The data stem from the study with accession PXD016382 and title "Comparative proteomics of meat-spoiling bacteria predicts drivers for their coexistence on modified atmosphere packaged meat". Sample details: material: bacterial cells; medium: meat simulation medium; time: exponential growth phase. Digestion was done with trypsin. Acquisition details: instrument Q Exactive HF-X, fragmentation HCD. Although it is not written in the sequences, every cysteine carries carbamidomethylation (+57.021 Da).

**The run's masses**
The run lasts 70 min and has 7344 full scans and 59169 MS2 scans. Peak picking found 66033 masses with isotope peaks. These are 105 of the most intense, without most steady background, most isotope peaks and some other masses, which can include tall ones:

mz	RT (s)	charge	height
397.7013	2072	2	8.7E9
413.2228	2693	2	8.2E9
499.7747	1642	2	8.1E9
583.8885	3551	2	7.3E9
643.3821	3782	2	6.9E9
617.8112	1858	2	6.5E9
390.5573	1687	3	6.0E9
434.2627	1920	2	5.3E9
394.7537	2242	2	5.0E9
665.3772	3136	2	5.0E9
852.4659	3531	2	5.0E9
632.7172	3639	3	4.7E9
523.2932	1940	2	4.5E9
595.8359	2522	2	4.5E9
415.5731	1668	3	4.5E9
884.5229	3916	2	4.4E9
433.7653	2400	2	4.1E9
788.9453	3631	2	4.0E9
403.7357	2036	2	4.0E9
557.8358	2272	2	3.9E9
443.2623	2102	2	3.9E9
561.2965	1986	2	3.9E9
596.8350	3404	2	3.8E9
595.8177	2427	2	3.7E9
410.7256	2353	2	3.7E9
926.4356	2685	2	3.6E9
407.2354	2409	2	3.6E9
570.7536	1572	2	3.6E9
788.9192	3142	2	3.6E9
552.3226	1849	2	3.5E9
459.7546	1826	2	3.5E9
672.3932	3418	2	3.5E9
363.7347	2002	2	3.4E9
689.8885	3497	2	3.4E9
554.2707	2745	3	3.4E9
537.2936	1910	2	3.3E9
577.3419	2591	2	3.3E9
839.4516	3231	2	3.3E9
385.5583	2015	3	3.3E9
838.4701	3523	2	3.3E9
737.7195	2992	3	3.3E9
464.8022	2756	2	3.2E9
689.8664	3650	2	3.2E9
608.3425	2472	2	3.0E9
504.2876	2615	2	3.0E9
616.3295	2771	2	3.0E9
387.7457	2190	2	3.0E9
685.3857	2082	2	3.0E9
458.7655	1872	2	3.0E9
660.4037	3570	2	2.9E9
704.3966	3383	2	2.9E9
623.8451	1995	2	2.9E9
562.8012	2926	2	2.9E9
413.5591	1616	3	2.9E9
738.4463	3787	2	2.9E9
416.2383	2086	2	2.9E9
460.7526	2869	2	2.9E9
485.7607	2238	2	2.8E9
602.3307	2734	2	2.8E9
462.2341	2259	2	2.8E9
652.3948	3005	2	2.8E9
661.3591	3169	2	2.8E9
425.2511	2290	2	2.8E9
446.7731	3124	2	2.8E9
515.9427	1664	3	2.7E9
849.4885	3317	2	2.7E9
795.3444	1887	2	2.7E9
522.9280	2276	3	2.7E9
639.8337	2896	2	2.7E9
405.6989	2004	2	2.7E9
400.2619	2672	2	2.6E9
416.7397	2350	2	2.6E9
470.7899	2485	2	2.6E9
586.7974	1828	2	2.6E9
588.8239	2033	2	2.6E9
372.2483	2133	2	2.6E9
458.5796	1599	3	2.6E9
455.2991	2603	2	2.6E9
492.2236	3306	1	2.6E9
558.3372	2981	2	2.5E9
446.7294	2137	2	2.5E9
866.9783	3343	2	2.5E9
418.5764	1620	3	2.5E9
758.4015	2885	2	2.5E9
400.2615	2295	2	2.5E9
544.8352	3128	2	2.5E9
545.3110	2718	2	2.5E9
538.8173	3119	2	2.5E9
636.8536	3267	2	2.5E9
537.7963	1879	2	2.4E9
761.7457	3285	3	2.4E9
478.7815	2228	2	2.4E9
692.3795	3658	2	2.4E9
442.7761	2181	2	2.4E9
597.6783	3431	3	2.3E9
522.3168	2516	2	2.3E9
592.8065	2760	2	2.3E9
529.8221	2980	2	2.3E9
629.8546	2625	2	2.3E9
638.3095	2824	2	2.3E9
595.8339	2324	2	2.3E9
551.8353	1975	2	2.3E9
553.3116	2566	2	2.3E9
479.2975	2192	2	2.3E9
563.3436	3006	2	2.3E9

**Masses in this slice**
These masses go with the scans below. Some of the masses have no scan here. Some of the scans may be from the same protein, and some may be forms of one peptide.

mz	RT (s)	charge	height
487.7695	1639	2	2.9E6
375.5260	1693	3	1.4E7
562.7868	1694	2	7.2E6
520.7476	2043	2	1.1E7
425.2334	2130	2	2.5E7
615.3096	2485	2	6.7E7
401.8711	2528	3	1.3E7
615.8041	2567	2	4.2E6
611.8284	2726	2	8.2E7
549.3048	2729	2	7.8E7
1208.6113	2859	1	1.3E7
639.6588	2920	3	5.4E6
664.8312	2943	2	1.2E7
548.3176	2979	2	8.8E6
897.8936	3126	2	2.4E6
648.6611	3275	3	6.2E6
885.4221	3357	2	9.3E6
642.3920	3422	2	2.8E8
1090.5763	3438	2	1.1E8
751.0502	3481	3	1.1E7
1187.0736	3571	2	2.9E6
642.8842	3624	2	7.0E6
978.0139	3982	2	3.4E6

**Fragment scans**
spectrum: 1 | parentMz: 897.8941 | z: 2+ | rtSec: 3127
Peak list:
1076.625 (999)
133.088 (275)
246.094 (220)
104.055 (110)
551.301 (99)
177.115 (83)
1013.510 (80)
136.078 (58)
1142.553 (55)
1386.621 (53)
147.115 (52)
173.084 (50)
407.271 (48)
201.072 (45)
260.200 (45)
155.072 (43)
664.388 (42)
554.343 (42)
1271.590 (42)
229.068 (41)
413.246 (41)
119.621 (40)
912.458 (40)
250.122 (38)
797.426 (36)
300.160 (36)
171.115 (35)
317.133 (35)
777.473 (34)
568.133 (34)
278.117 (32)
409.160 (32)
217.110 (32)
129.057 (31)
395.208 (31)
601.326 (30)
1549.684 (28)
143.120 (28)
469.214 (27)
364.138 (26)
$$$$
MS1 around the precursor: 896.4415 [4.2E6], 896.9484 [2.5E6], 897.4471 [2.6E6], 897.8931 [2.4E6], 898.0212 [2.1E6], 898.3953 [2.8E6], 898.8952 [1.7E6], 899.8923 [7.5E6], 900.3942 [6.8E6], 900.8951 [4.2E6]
Call: MNYDEETDNEFFLK
Certainty: almost certain, 99%
Next best: n/a
Source protein: Uncharacterized protein (CNY62_01830, A0A1D2LTL2)
Ions assigned:
| m/z | ion |
|---|---|
| 147.12 | y1 |
| 260.20 | y2 |
| 407.27 | y3 |
| 554.34 | y4 |
| 797.43 | y6 |
| 912.46 | y7 |
| 1013.51 | y8 |
| 1142.55 | y9 |
| 1271.59 | y10 |
| 1386.62 | y11 |
| 1549.68 | y12 |
| 246.09 | b2 |
| 409.16 | b3 |
| 229.07 | b2-NH3 |
| 104.06 | Imm-M |
| 136.08 | Imm-Y |

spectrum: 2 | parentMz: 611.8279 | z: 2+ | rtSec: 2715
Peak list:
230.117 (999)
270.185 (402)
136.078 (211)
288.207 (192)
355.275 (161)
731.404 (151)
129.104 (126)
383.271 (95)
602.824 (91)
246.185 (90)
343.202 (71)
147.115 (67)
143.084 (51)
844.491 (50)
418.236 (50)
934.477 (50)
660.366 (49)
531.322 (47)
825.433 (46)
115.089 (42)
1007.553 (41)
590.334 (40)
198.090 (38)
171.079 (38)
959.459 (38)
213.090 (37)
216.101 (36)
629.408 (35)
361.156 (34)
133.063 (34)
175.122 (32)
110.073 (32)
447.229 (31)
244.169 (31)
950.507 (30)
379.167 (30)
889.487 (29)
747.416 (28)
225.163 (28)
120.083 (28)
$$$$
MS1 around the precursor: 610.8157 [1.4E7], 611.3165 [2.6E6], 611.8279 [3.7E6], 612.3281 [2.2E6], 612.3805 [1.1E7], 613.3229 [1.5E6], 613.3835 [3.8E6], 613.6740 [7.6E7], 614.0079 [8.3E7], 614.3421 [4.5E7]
Call: QSYIAEIGDVK
Certainty: almost certain, 99%
Next best: n/a
Source protein: 3-deoxy-D-arabino-heptulosonate 7-phosphate synthase chorismate mutase-isozyme 3 (aroX, A0A1D2KA86)
Ions assigned:
| m/z | ion |
|---|---|
| 147.12 | y1 |
| 246.19 | y2 |
| 418.24 | y4 |
| 531.32 | y5 |
| 660.37 | y6 |
| 731.40 | y7 |
| 844.49 | y8 |
| 1007.55 | y9 |
| 216.10 | b2 |
| 379.17 | b3 |
| 129.10 | y1-H2O |
| 343.20 | y3-H2O |
| 198.09 | b2-H2O |
| 361.16 | b3-H2O |
| 959.46 | b9-H2O |
| 602.82 | precursor-H2O++ |
| 136.08 | Imm-Y |

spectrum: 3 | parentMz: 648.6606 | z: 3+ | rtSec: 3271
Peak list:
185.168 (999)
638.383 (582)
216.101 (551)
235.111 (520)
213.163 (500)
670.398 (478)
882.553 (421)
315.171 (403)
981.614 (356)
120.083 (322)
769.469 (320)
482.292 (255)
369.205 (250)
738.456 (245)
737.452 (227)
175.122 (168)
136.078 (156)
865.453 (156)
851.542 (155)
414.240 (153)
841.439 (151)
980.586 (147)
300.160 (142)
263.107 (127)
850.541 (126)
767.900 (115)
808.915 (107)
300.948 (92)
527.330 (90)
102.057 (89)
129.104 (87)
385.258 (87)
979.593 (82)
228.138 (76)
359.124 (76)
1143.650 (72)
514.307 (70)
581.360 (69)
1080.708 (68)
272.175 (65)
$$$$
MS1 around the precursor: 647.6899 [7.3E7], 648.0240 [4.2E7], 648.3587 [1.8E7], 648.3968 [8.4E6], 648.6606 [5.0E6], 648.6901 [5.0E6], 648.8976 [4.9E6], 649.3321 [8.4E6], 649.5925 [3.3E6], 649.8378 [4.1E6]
Call: DFFAQNDKDVELEFVK
Certainty: about even, 60%
Next best: n/a
Source protein: DNA phosphorothioation-dependent restriction protein DptG (dptG, A0A1D2LJZ5), if the peptide is right
Ions assigned:
| m/z | ion |
|---|---|
| 767.90 | y13++ |
| 841.44 | y14++ |
| 263.11 | b2 |
| 235.11 | a2 |
| 120.08 | Imm-F |

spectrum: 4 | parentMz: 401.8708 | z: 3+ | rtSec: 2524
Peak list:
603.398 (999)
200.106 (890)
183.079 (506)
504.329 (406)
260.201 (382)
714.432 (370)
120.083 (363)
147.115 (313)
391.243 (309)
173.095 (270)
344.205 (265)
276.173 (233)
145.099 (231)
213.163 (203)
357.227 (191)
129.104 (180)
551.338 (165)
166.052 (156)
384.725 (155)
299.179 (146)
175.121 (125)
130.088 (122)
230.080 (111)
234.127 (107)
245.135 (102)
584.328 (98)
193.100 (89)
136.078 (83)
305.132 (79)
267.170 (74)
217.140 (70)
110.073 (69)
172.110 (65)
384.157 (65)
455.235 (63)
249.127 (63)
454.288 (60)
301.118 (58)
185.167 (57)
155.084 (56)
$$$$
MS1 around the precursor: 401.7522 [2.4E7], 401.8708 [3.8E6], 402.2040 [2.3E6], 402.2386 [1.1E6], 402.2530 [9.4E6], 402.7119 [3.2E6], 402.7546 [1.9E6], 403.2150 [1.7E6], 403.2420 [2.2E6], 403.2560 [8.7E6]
Call: NFFEDPGLHK
Certainty: about even, 50%
Next best: n/a
Source protein: Uracil permease (pyrP, A0A1D2LDV1), if the peptide is right
Ions assigned:
| m/z | ion |
|---|---|
| 147.12 | y1 |
| 551.34 | y5 |
| 276.17 | y5++ |
| 130.09 | y1-NH3 |
| 234.13 | a2 |
| 110.07 | Imm-H |
| 120.08 | Imm-F |

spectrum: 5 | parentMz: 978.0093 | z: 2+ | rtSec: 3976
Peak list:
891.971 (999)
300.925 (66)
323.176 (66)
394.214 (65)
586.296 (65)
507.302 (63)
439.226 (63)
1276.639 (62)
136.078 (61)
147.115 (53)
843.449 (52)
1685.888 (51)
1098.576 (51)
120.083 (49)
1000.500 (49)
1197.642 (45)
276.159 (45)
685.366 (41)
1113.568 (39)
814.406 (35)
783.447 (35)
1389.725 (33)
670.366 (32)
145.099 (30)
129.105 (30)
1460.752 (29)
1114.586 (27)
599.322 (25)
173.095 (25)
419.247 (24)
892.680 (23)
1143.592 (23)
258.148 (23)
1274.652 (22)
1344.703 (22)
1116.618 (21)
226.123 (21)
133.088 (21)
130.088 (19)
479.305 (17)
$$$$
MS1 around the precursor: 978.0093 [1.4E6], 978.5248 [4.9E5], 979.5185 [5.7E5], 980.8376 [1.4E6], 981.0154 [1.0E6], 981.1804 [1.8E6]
Call: TAPPQALYLWEVFYEK
Certainty: highly likely, 90%
Next best: n/a
Source protein: tRNA pseudouridine synthase A (truA, A0A2X0RTB3)
Ions assigned:
| m/z | ion |
|---|---|
| 147.12 | y1 |
| 276.16 | y2 |
| 439.23 | y3 |
| 586.30 | y4 |
| 685.37 | y5 |
| 814.41 | y6 |
| 1000.50 | y7 |
| 1113.57 | y8 |
| 1276.64 | y9 |
| 1389.73 | y10 |
| 1460.75 | y11 |
| 1685.89 | y13 |
| 843.45 | y13++ |
| 891.97 | y14++ |
| 173.10 | b2 |
| 129.11 | y1-H2O |
| 130.09 | y1-NH3 |
| 258.15 | y2-H2O |
| 145.10 | a2 |
| 226.12 | internal PQ |
| 323.18 | internal PPQ |
| 394.21 | internal APPQ |
| 507.30 | internal PPQAL |
| 670.37 | internal PPQALY |
| 120.08 | Imm-F |
| 136.08 | Imm-Y |

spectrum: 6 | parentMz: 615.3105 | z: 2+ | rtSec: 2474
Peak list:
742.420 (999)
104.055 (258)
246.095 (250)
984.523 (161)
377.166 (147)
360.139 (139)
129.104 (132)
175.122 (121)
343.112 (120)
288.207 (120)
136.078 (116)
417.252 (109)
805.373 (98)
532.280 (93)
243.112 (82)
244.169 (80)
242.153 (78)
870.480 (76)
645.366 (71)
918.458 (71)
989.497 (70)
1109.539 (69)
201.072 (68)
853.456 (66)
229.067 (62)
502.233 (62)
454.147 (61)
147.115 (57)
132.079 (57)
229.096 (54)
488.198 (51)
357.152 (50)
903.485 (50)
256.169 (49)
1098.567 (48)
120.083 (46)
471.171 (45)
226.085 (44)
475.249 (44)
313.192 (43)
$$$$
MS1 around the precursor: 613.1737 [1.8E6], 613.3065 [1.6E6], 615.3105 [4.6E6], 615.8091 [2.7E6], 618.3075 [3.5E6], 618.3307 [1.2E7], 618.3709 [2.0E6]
Call: MNNQPLDELR
Certainty: almost certain, 99%
Next best: n/a
Source protein: 3-deoxy-D-arabino-heptulosonate 7-phosphate synthase chorismate mutase-isozyme 3 (aroX, A0A1D2KA86)
Ions assigned:
| m/z | ion |
|---|---|
| 175.12 | y1 |
| 288.21 | y2 |
| 417.25 | y3 |
| 532.28 | y4 |
| 645.37 | y5 |
| 742.42 | y6 |
| 870.48 | y7 |
| 984.52 | y8 |
| 1098.57 | y9 |
| 246.10 | b2 |
| 360.14 | b3 |
| 488.20 | b4 |
| 853.46 | y7-NH3 |
| 229.07 | b2-NH3 |
| 343.11 | b3-NH3 |
| 471.17 | b4-NH3 |
| 229.10 | internal NN |
| 243.11 | internal NQ |
| 104.06 | Imm-M |

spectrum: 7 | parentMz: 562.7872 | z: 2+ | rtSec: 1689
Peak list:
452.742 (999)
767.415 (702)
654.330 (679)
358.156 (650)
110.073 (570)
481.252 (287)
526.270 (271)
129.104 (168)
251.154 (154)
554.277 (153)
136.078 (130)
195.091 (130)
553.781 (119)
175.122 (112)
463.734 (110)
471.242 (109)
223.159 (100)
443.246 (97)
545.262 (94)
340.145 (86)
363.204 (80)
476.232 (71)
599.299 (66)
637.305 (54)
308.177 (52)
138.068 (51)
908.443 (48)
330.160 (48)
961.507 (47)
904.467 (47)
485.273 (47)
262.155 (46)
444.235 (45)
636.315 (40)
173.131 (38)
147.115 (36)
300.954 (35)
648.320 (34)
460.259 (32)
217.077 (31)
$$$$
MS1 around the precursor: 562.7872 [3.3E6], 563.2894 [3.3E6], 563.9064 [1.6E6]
Call: YGHLQYTSR
Certainty: almost certain, 99%
Next best: n/a
Source protein: DUF2129 domain-containing protein (ylbG, A0A1D2LWF4)
Ions assigned:
| m/z | ion |
|---|---|
| 175.12 | y1 |
| 262.16 | y2 |
| 363.20 | y3 |
| 526.27 | y4 |
| 654.33 | y5 |
| 767.42 | y6 |
| 452.74 | y7++ |
| 961.51 | y8 |
| 481.25 | y8++ |
| 358.16 | b3 |
| 471.24 | b4 |
| 599.30 | b5 |
| 636.32 | y5-H2O |
| 637.31 | y5-NH3 |
| 340.15 | b3-H2O |
| 330.16 | a3 |
| 443.25 | a4 |
| 553.78 | precursor-H2O++ |
| 554.28 | precursor-NH3++ |
| 195.09 | internal GH |
| 223.16 | internal HL-CO |
| 251.15 | internal HL |
| 308.18 | internal GHL |
| 110.07 | Imm-H |
| 136.08 | Imm-Y |

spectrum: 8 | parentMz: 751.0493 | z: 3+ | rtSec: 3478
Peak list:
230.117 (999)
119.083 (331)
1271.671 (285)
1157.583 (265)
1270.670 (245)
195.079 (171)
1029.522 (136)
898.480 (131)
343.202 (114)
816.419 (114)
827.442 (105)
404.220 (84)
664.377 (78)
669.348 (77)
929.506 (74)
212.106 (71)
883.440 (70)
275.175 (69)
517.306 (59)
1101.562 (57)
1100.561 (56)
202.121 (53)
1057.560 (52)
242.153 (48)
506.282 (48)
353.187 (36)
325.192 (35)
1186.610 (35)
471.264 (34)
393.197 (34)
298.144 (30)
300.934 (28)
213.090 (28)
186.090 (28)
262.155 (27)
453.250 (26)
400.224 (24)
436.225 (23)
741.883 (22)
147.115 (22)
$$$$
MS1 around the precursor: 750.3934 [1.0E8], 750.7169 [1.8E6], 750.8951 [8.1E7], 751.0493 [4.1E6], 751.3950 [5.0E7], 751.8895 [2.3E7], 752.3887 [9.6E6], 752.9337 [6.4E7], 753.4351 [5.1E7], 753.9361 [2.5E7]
Call: GQVIHWDSPFSIPVEGYYR via the M+1 peak
Certainty: less likely, 25%
Next best: DMESIRPMDRLLVGDVGYGK - less likely, 5%
Another sequence also explains some of the peaks.
Source protein: tRNA pseudouridine synthase A (truA, A0A2X0RTB3), if the peptide is right
Ions assigned under the best match:
| m/z | ion |
|---|---|
| 883.44 | y7 |
| 186.09 | b2 |

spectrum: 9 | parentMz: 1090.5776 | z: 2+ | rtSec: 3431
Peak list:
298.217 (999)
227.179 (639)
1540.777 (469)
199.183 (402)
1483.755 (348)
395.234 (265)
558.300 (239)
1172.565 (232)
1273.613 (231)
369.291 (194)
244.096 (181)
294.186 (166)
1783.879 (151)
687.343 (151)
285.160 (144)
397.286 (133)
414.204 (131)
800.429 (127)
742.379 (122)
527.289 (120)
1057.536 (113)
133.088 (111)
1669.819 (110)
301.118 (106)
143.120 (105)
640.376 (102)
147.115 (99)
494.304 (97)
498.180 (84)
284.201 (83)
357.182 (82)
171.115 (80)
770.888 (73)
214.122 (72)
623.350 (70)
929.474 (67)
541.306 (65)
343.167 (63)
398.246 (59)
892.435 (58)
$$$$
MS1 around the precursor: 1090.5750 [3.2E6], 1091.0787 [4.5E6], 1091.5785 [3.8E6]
Call: LIAVNEGPLTDQELEYTFK
Certainty: almost certain, 99%
Next best: n/a
Source protein: 3-deoxy-D-arabino-heptulosonate 7-phosphate synthase chorismate mutase-isozyme 3 (aroX, A0A1D2KA86)
Ions assigned:
| m/z | ion |
|---|---|
| 147.12 | y1 |
| 294.19 | y2 |
| 395.23 | y3 |
| 558.30 | y4 |
| 687.34 | y5 |
| 800.43 | y6 |
| 929.47 | y7 |
| 1057.54 | y8 |
| 1172.57 | y9 |
| 1273.61 | y10 |
| 1483.76 | y12 |
| 742.38 | y12++ |
| 1540.78 | y13 |
| 770.89 | y13++ |
| 1669.82 | y14 |
| 892.44 | y15++ |
| 227.18 | b2 |
| 298.22 | b3 |
| 397.29 | b4 |
| 640.38 | b6 |
| 494.30 | b5-NH3 |
| 623.35 | b6-NH3 |
| 199.18 | a2 |
| 369.29 | a4 |
| 143.12 | internal AV-CO |
| 171.12 | internal AV |
| 214.12 | internal VN |
| 244.10 | internal NE |
| 284.20 | internal IAV |
| 285.16 | internal AVN |
| 301.12 | internal NEG |
| 343.17 | internal VNE |
| 398.25 | internal IAVN |
| 414.20 | internal AVNE |

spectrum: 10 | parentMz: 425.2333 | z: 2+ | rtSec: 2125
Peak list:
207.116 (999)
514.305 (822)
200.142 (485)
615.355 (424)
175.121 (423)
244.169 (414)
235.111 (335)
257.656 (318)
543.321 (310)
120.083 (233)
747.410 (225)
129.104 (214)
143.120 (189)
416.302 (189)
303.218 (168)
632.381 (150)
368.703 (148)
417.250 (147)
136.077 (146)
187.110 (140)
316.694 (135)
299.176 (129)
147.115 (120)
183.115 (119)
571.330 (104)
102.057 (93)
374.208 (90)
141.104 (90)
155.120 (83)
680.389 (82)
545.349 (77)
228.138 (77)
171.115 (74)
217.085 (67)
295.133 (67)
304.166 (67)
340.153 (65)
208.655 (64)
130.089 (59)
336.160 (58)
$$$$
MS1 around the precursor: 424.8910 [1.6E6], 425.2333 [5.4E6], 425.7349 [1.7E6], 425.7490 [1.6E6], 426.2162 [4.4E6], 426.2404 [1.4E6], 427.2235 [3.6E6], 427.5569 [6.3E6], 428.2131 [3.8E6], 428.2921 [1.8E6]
Call: SFTPIER
Certainty: almost certain, 98%
Next best: n/a
Source protein: DUF2129 domain-containing protein (ylbG, A0A1D2LWF4)
Ions assigned:
| m/z | ion |
|---|---|
| 175.12 | y1 |
| 304.17 | y2 |
| 417.25 | y3 |
| 514.31 | y4 |
| 257.66 | y4++ |
| 615.36 | y5 |
| 235.11 | b2 |
| 336.16 | b3 |
| 299.18 | y5-H2O++ |
| 207.12 | a2 |
| 102.06 | Imm-E |
| 120.08 | Imm-F |

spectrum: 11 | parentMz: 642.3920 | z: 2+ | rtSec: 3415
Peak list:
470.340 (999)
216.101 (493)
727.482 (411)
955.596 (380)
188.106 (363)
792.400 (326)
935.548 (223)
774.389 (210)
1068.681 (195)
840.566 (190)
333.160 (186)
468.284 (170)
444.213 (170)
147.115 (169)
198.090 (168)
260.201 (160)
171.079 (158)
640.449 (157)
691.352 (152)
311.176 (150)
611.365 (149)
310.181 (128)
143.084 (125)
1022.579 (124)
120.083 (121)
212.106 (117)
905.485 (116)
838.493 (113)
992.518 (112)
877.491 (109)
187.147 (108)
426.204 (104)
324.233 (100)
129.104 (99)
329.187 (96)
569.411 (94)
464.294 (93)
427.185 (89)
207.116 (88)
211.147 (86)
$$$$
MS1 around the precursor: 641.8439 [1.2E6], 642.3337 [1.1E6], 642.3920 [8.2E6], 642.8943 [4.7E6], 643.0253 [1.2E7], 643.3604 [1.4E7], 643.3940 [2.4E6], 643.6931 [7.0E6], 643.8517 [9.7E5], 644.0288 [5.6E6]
Call: NTLDLSAVPILK
Certainty: almost certain, 99%
Next best: n/a
Source protein: 3-deoxy-D-arabino-heptulosonate 7-phosphate synthase chorismate mutase-isozyme 3 (aroX, A0A1D2KA86)
Ions assigned:
| m/z | ion |
|---|---|
| 147.12 | y1 |
| 260.20 | y2 |
| 470.34 | y4 |
| 569.41 | y5 |
| 640.45 | y6 |
| 727.48 | y7 |
| 840.57 | y8 |
| 955.60 | y9 |
| 1068.68 | y10 |
| 216.10 | b2 |
| 329.19 | b3 |
| 444.21 | b4 |
| 129.10 | y1-H2O |
| 198.09 | b2-H2O |
| 311.18 | b3-H2O |
| 426.20 | b4-H2O |
| 427.19 | b4-NH3 |
| 188.11 | a2 |
| 211.15 | internal PI |
| 324.23 | internal PIL |
Probable second peptide in the scan: IREYETISPNIFFAVK (3+, m/z 643.03): y4 464.29, y5 611.37, b5 691.35, b6 792.40, y7 838.49, b7 905.49, y8 935.55, b8 992.52, y9 1022.58

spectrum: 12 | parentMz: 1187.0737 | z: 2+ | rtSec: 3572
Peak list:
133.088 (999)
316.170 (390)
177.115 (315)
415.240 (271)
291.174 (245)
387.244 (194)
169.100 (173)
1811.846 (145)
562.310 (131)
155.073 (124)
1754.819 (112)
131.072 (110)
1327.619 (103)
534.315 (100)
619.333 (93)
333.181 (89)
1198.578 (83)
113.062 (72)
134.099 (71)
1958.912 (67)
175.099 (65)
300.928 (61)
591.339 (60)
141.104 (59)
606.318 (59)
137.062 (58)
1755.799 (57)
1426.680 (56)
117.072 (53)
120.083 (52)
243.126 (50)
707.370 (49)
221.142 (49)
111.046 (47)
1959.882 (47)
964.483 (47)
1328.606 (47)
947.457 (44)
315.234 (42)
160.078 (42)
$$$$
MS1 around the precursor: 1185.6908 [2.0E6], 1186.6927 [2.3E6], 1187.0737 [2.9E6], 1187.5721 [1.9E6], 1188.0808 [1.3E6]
Call: PAFVFGPCAVESFEQTSSVADK
Certainty: almost certain, 99%
Next best: n/a
Source protein: 3-deoxy-D-arabino-heptulosonate 7-phosphate synthase chorismate mutase-isozyme 3 (aroX, A0A1D2KA86)
Ions assigned:
| m/z | ion |
|---|---|
| 333.18 | y3 |
| 606.32 | y6 |
| 707.37 | y7 |
| 1198.58 | y11 |
| 1327.62 | y12 |
| 1426.68 | y13 |
| 1754.82 | y16 |
| 1811.85 | y17 |
| 1958.91 | y18 |
| 169.10 | b2 |
| 316.17 | b3 |
| 415.24 | b4 |
| 562.31 | b5 |
| 619.33 | b6 |
| 947.46 | b9 |
| 141.10 | a2 |
| 387.24 | a4 |
| 534.32 | a5 |
| 591.34 | a6 |
| 120.08 | Imm-F |

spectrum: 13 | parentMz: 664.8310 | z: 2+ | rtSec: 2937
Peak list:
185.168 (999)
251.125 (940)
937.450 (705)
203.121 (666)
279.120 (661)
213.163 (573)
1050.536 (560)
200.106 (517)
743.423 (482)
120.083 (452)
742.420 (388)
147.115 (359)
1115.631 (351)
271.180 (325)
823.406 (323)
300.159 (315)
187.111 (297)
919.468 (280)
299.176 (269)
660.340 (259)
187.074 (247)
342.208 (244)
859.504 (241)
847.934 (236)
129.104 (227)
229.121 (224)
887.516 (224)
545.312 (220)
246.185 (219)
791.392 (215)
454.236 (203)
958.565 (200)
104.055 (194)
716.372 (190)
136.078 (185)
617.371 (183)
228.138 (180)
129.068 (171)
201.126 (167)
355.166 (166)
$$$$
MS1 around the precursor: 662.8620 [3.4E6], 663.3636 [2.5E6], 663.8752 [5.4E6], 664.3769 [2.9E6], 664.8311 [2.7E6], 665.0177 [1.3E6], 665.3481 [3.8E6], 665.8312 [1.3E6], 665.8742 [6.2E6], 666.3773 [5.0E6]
Call: FMINYDEIQR
Certainty: almost certain, 99%
Next best: n/a
Source protein: DNA phosphorothioation-dependent restriction protein DptG (dptG, A0A1D2LJZ5)
Ions assigned:
| m/z | ion |
|---|---|
| 545.31 | y4 |
| 660.34 | y5 |
| 823.41 | y6 |
| 937.45 | y7 |
| 1050.54 | y8 |
| 279.12 | b2 |
| 251.13 | a2 |
| 104.06 | Imm-M |
| 120.08 | Imm-F |
| 136.08 | Imm-Y |

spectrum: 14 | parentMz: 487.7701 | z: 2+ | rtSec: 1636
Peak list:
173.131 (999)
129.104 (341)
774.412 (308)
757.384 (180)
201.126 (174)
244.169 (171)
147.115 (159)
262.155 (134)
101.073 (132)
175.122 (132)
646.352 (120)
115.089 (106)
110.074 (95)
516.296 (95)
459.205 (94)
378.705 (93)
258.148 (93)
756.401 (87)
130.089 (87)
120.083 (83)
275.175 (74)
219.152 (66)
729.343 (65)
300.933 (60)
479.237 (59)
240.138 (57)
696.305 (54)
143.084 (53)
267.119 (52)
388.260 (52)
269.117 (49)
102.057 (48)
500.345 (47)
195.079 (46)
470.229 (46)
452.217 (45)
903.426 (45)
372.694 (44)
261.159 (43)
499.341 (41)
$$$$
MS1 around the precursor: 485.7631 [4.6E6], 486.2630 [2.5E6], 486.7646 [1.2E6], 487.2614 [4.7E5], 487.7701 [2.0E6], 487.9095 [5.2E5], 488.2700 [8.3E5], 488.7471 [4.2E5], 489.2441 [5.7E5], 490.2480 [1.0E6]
Call: TVQEEIQK
Certainty: almost certain, 99%
Next best: n/a
Source protein: tRNA pseudouridine synthase A (truA, A0A2X0RTB3)
Ions assigned:
| m/z | ion |
|---|---|
| 147.12 | y1 |
| 275.18 | y2 |
| 388.26 | y3 |
| 646.35 | y5 |
| 774.41 | y6 |
| 201.13 | b2 |
| 129.10 | y1-H2O |
| 130.09 | y1-NH3 |
| 258.15 | y2-NH3 |
| 756.40 | y6-H2O |
| 757.38 | y6-NH3 |
| 378.71 | y6-H2O++ |
| 173.13 | a2 |
| 101.07 | Imm-Q |
| 102.06 | Imm-E |

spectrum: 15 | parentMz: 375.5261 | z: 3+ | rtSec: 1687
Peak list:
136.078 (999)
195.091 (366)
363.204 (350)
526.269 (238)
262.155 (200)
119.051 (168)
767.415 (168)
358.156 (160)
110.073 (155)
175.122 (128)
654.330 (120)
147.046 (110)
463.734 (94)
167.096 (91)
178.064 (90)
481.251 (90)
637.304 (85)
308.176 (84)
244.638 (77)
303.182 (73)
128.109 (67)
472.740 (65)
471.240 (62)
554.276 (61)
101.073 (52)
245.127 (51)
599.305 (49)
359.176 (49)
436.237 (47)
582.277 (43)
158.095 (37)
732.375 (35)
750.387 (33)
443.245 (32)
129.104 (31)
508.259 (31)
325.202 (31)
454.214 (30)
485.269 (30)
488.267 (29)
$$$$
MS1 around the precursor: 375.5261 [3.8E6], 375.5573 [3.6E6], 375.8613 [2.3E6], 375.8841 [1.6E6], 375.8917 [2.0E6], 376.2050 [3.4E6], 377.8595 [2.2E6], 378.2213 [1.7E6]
Same neutral mass as scan 7, at another charge and at about the same time. Shared peaks include that scan's b5, y1, y2, y3, y4, y5, y6 and y8++.
Call: YGHLQYTSR
Certainty: almost certain, 99%
Next best: n/a
Source protein: DUF2129 domain-containing protein (ylbG, A0A1D2LWF4)
Ions assigned:
| m/z | ion |
|---|---|
| 175.12 | y1 |
| 262.16 | y2 |
| 363.20 | y3 |
| 526.27 | y4 |
| 654.33 | y5 |
| 767.42 | y6 |
| 481.25 | y8++ |
| 358.16 | b3 |
| 471.24 | b4 |
| 599.31 | b5 |
| 158.10 | y1-NH3 |
| 245.13 | y2-NH3 |
| 508.26 | y4-H2O |
| 637.30 | y5-NH3 |
| 750.39 | y6-NH3 |
| 472.74 | y8-NH3++ |
| 582.28 | b5-NH3 |
| 443.25 | a4 |
| 167.10 | internal GH-CO |
| 195.09 | internal GH |
| 308.18 | internal GHL |
| 436.24 | internal GHLQ |
| 101.07 | Imm-Q |
| 110.07 | Imm-H |
| 136.08 | Imm-Y |

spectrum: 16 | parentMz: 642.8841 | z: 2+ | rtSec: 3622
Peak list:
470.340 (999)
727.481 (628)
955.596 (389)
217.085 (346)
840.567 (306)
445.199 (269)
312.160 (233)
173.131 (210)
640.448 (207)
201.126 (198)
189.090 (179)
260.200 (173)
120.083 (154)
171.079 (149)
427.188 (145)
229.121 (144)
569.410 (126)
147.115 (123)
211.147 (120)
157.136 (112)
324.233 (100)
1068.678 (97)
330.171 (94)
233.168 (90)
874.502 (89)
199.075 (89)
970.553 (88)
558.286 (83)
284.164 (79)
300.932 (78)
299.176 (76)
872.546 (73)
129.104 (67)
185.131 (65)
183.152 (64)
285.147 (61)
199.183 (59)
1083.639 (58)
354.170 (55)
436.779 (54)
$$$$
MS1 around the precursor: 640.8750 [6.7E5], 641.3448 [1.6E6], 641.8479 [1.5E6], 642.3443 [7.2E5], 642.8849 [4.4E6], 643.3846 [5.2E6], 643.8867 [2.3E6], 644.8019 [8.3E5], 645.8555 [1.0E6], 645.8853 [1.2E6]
Against scan 11, this peptide measures about 0.98 Da heavier. The peaks in common include scan 11's y2, y4, y5, y6, y7, y8, y9 and y10. Moved by the same mass: that scan's b2 to 217.09, b3 to 330.17, b4 to 445.20.
Call: N[+0.9840]TLDLSAVPILK
Certainty: almost certain, 98%
Next best: n/a
Source protein: 3-deoxy-D-arabino-heptulosonate 7-phosphate synthase chorismate mutase-isozyme 3 (aroX, A0A1D2KA86)
Ions assigned:
| m/z | ion |
|---|---|
| 147.12 | y1 |
| 260.20 | y2 |
| 470.34 | y4 |
| 569.41 | y5 |
| 640.45 | y6 |
| 727.48 | y7 |
| 840.57 | y8 |
| 955.60 | y9 |
| 1068.68 | y10 |
| 217.09 | b2 |
| 330.17 | b3 |
| 445.20 | b4 |
| 558.29 | b5 |
| 129.10 | y1-H2O |
| 199.08 | b2-H2O |
| 312.16 | b3-H2O |
| 427.19 | b4-H2O |
| 189.09 | a2 |
| 173.13 | internal LS-CO |
| 183.15 | internal PI-CO |
| 201.13 | internal LS |
| 211.15 | internal PI |
| 229.12 | internal LD |
| 324.23 | internal PIL |

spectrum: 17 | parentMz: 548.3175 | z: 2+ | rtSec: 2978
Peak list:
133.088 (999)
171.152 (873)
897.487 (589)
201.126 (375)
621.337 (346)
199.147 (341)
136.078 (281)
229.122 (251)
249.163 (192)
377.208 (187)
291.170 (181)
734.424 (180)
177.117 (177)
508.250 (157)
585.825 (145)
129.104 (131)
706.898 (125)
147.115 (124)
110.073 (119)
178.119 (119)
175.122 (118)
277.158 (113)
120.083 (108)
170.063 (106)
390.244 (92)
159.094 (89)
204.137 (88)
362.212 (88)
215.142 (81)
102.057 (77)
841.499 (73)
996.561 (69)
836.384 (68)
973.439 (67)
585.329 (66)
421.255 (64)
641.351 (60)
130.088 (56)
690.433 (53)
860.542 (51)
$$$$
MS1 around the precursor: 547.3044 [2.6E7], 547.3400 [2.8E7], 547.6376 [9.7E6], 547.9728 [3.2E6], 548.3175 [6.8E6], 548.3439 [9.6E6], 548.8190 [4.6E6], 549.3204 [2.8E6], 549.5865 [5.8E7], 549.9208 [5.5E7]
Call: VVYILMTEK
Certainty: almost certain, 99%
Next best: n/a
Source protein: DNA phosphorothioation-dependent restriction protein DptG (dptG, A0A1D2LJZ5)
Ions assigned:
| m/z | ion |
|---|---|
| 147.12 | y1 |
| 377.21 | y3 |
| 508.25 | y4 |
| 621.34 | y5 |
| 734.42 | y6 |
| 897.49 | y7 |
| 996.56 | y8 |
| 199.15 | b2 |
| 362.21 | b3 |
| 129.10 | y1-H2O |
| 130.09 | y1-NH3 |
| 171.15 | a2 |
| 249.16 | internal YI-CO |
| 277.16 | internal YI |
| 390.24 | internal YIL |
| 102.06 | Imm-E |
| 136.08 | Imm-Y |

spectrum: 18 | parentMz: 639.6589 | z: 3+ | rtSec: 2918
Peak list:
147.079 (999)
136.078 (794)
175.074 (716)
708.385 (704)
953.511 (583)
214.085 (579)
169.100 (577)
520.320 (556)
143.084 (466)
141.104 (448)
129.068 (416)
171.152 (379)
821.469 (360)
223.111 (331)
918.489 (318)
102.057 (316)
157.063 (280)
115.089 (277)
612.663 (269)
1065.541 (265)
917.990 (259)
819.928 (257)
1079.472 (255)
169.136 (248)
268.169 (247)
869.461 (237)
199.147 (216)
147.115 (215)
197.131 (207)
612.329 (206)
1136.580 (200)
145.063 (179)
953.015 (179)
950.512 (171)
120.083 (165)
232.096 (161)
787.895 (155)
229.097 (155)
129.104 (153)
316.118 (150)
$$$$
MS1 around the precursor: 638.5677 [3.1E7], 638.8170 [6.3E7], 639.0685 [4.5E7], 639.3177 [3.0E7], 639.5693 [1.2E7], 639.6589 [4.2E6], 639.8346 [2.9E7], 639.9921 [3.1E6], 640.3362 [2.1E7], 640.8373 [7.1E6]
Call: GGNISEGYDKPIMIYMK via the M+1 peak
Certainty: less likely, 30%
Next best: n/a
Source protein: Uncharacterized protein (CNY62_01830, A0A1D2LTL2), if the peptide is right
Ions assigned:
| m/z | ion |
|---|---|
| 147.12 | y1 |
| 787.90 | y13++ |
| 229.10 | b3 |
| 136.08 | Imm-Y |

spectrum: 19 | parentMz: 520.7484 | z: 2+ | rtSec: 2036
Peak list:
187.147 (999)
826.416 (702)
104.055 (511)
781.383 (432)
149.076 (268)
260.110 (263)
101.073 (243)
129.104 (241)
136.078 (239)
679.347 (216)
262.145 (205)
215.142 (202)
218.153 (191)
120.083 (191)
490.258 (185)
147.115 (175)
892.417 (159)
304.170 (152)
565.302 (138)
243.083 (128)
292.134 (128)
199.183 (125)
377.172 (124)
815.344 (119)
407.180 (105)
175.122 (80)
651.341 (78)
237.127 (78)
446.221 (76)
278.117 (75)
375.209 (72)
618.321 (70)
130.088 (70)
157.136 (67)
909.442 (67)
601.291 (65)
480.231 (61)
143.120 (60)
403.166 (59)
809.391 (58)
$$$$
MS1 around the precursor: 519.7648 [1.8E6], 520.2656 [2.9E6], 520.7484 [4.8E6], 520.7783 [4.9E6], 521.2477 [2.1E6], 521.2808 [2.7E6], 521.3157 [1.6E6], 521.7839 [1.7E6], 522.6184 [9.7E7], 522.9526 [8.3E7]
Call: MQYQLDDK
Certainty: almost certain, 99%
Next best: n/a
Source protein: DNA phosphorothioation-dependent restriction protein DptG (dptG, A0A1D2LJZ5)
Ions assigned:
| m/z | ion |
|---|---|
| 147.12 | y1 |
| 262.15 | y2 |
| 377.17 | y3 |
| 490.26 | y4 |
| 618.32 | y5 |
| 781.38 | y6 |
| 909.44 | y7 |
| 260.11 | b2 |
| 129.10 | y1-H2O |
| 130.09 | y1-NH3 |
| 601.29 | y5-NH3 |
| 892.42 | y7-NH3 |
| 446.22 | y7-H2O++ |
| 243.08 | b2-NH3 |
| 101.07 | Imm-Q |
| 104.06 | Imm-M |
| 136.08 | Imm-Y |

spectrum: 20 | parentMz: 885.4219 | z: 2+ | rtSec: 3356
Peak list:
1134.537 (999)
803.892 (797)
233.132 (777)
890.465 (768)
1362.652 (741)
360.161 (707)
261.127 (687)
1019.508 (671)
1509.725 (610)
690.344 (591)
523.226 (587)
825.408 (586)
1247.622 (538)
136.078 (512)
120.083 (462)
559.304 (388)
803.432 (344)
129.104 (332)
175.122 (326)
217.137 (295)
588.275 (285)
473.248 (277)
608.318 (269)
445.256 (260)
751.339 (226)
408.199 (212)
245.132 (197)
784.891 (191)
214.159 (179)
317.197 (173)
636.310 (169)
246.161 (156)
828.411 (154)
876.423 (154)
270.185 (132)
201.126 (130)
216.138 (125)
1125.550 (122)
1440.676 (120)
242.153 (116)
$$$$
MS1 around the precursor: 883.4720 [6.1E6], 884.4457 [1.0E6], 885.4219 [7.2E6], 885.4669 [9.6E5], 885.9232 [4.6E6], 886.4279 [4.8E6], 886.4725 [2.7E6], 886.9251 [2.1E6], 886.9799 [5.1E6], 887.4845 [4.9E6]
Call: YPFDLDESLMNQAAR
Certainty: almost certain, 99%
Next best: n/a
Source protein: tRNA pseudouridine synthase A (truA, A0A2X0RTB3)
Ions assigned:
| m/z | ion |
|---|---|
| 175.12 | y1 |
| 246.16 | y2 |
| 317.20 | y3 |
| 445.26 | y4 |
| 559.30 | y5 |
| 690.34 | y6 |
| 803.43 | y7 |
| 890.47 | y8 |
| 1019.51 | y9 |
| 1134.54 | y10 |
| 1247.62 | y11 |
| 1362.65 | y12 |
| 1509.73 | y13 |
| 803.89 | y14++ |
| 261.13 | b2 |
| 408.20 | b3 |
| 523.23 | b4 |
| 636.31 | b5 |
| 751.34 | b6 |
| 233.13 | a2 |
| 608.32 | a5 |
| 876.42 | precursor-H2O++ |
| 201.13 | internal SL |
| 217.14 | internal PF-CO |
| 245.13 | internal PF |
| 360.16 | internal PFD |
| 473.25 | internal PFDL |
| 588.28 | internal PFDLD |
| 120.08 | Imm-F |
| 136.08 | Imm-Y |

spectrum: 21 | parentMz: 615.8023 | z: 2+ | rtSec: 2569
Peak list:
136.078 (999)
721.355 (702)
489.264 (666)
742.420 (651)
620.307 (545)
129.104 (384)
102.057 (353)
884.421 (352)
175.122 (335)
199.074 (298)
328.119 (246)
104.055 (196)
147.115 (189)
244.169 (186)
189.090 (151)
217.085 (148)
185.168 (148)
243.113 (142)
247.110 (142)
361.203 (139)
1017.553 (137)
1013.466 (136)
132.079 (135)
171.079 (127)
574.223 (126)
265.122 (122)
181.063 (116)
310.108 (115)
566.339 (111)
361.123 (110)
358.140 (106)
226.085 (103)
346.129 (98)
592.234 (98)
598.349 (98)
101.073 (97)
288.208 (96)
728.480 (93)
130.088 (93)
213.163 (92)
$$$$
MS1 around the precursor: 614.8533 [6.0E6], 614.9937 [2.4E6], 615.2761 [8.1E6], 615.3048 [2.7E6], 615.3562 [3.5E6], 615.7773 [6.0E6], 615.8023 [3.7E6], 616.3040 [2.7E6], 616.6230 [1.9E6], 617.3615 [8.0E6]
Call: MN[+0.9840]NQPLDELR
Certainty: less likely, 35%
Next best: MNN[+0.9840]QPLDELR - less likely, 5%
Same sequence; the site is what is uncertain.
Source protein: 3-deoxy-D-arabino-heptulosonate 7-phosphate synthase chorismate mutase-isozyme 3 (aroX, A0A1D2KA86), if the peptide is right
Ions assigned under the best match:
| m/z | ion |
|---|---|
| 175.12 | y1 |
| 288.21 | y2 |
| 742.42 | y6 |
| 361.12 | b3 |
| 104.06 | Imm-M |

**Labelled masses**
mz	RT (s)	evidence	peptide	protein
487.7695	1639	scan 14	TVQEEIQK	truA
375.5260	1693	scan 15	YGHLQYTSR	ylbG
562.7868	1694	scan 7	YGHLQYTSR	ylbG
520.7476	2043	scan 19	MQYQLDDK	dptG
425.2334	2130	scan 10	SFTPIER	ylbG
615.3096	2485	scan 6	MNNQPLDELR	aroX
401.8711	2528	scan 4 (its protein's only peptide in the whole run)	NFFEDPGLHK (only a guess)	pyrP, if the peptide is right (rests on one peptide)
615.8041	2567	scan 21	MN[+0.9840]NQPLDELR (only a guess)	aroX, if the peptide is right
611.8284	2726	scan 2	QSYIAEIGDVK	aroX
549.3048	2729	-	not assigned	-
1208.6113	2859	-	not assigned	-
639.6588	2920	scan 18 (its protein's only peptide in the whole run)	GGNISEGYDKPIMIYMK via the M+1 peak (only a guess)	Uncharacterized protein (A0A1D2LTL2), if the peptide is right (rests on one peptide)
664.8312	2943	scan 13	FMINYDEIQR	dptG
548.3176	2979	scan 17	VVYILMTEK	dptG
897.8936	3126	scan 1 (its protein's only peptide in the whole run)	MNYDEETDNEFFLK	Uncharacterized protein (A0A1D2LTL2) (rests on one peptide)
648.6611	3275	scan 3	DFFAQNDKDVELEFVK (uncertain)	dptG, if the peptide is right
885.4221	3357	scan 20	YPFDLDESLMNQAAR	truA
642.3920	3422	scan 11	NTLDLSAVPILK	aroX
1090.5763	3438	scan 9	LIAVNEGPLTDQELEYTFK	aroX
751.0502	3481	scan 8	GQVIHWDSPFSIPVEGYYR via the M+1 peak (only a guess)	truA, if the peptide is right
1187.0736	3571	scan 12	PAFVFGPCAVESFEQTSSVADK	aroX
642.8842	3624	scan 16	N[+0.9840]TLDLSAVPILK	aroX
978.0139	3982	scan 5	TAPPQALYLWEVFYEK	truA

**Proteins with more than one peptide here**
- Scans 2, 6, 9, 11, 12 and 16: 5 peptides of 3-deoxy-D-arabino-heptulosonate 7-phosphate synthase chorismate mutase-isozyme 3 (aroX, A0A1D2KA86). These scans cover residues 1-10, 28-38, 58-76, 119-140 and 272-283 of its 356 residues. Scan 21 may belong here too.
- Scans 5, 14 and 20: 3 peptides of tRNA pseudouridine synthase A (truA, A0A2X0RTB3). These scans cover residues 26-33, 132-146 and 233-248 of its 252 residues. Scan 8 may belong here too.
- Scans 7, 10 and 15: 2 peptides of DUF2129 domain-containing protein (ylbG, A0A1D2LWF4). These scans cover residues 2-8 and 27-35 of its 92 residues.
- Scans 13, 17 and 19: 3 peptides of DNA phosphorothioation-dependent restriction protein DptG (dptG, A0A1D2LJZ5). These scans cover residues 1-8, 236-244 and 373-382 of its 466 residues. Scan 3 may belong here too.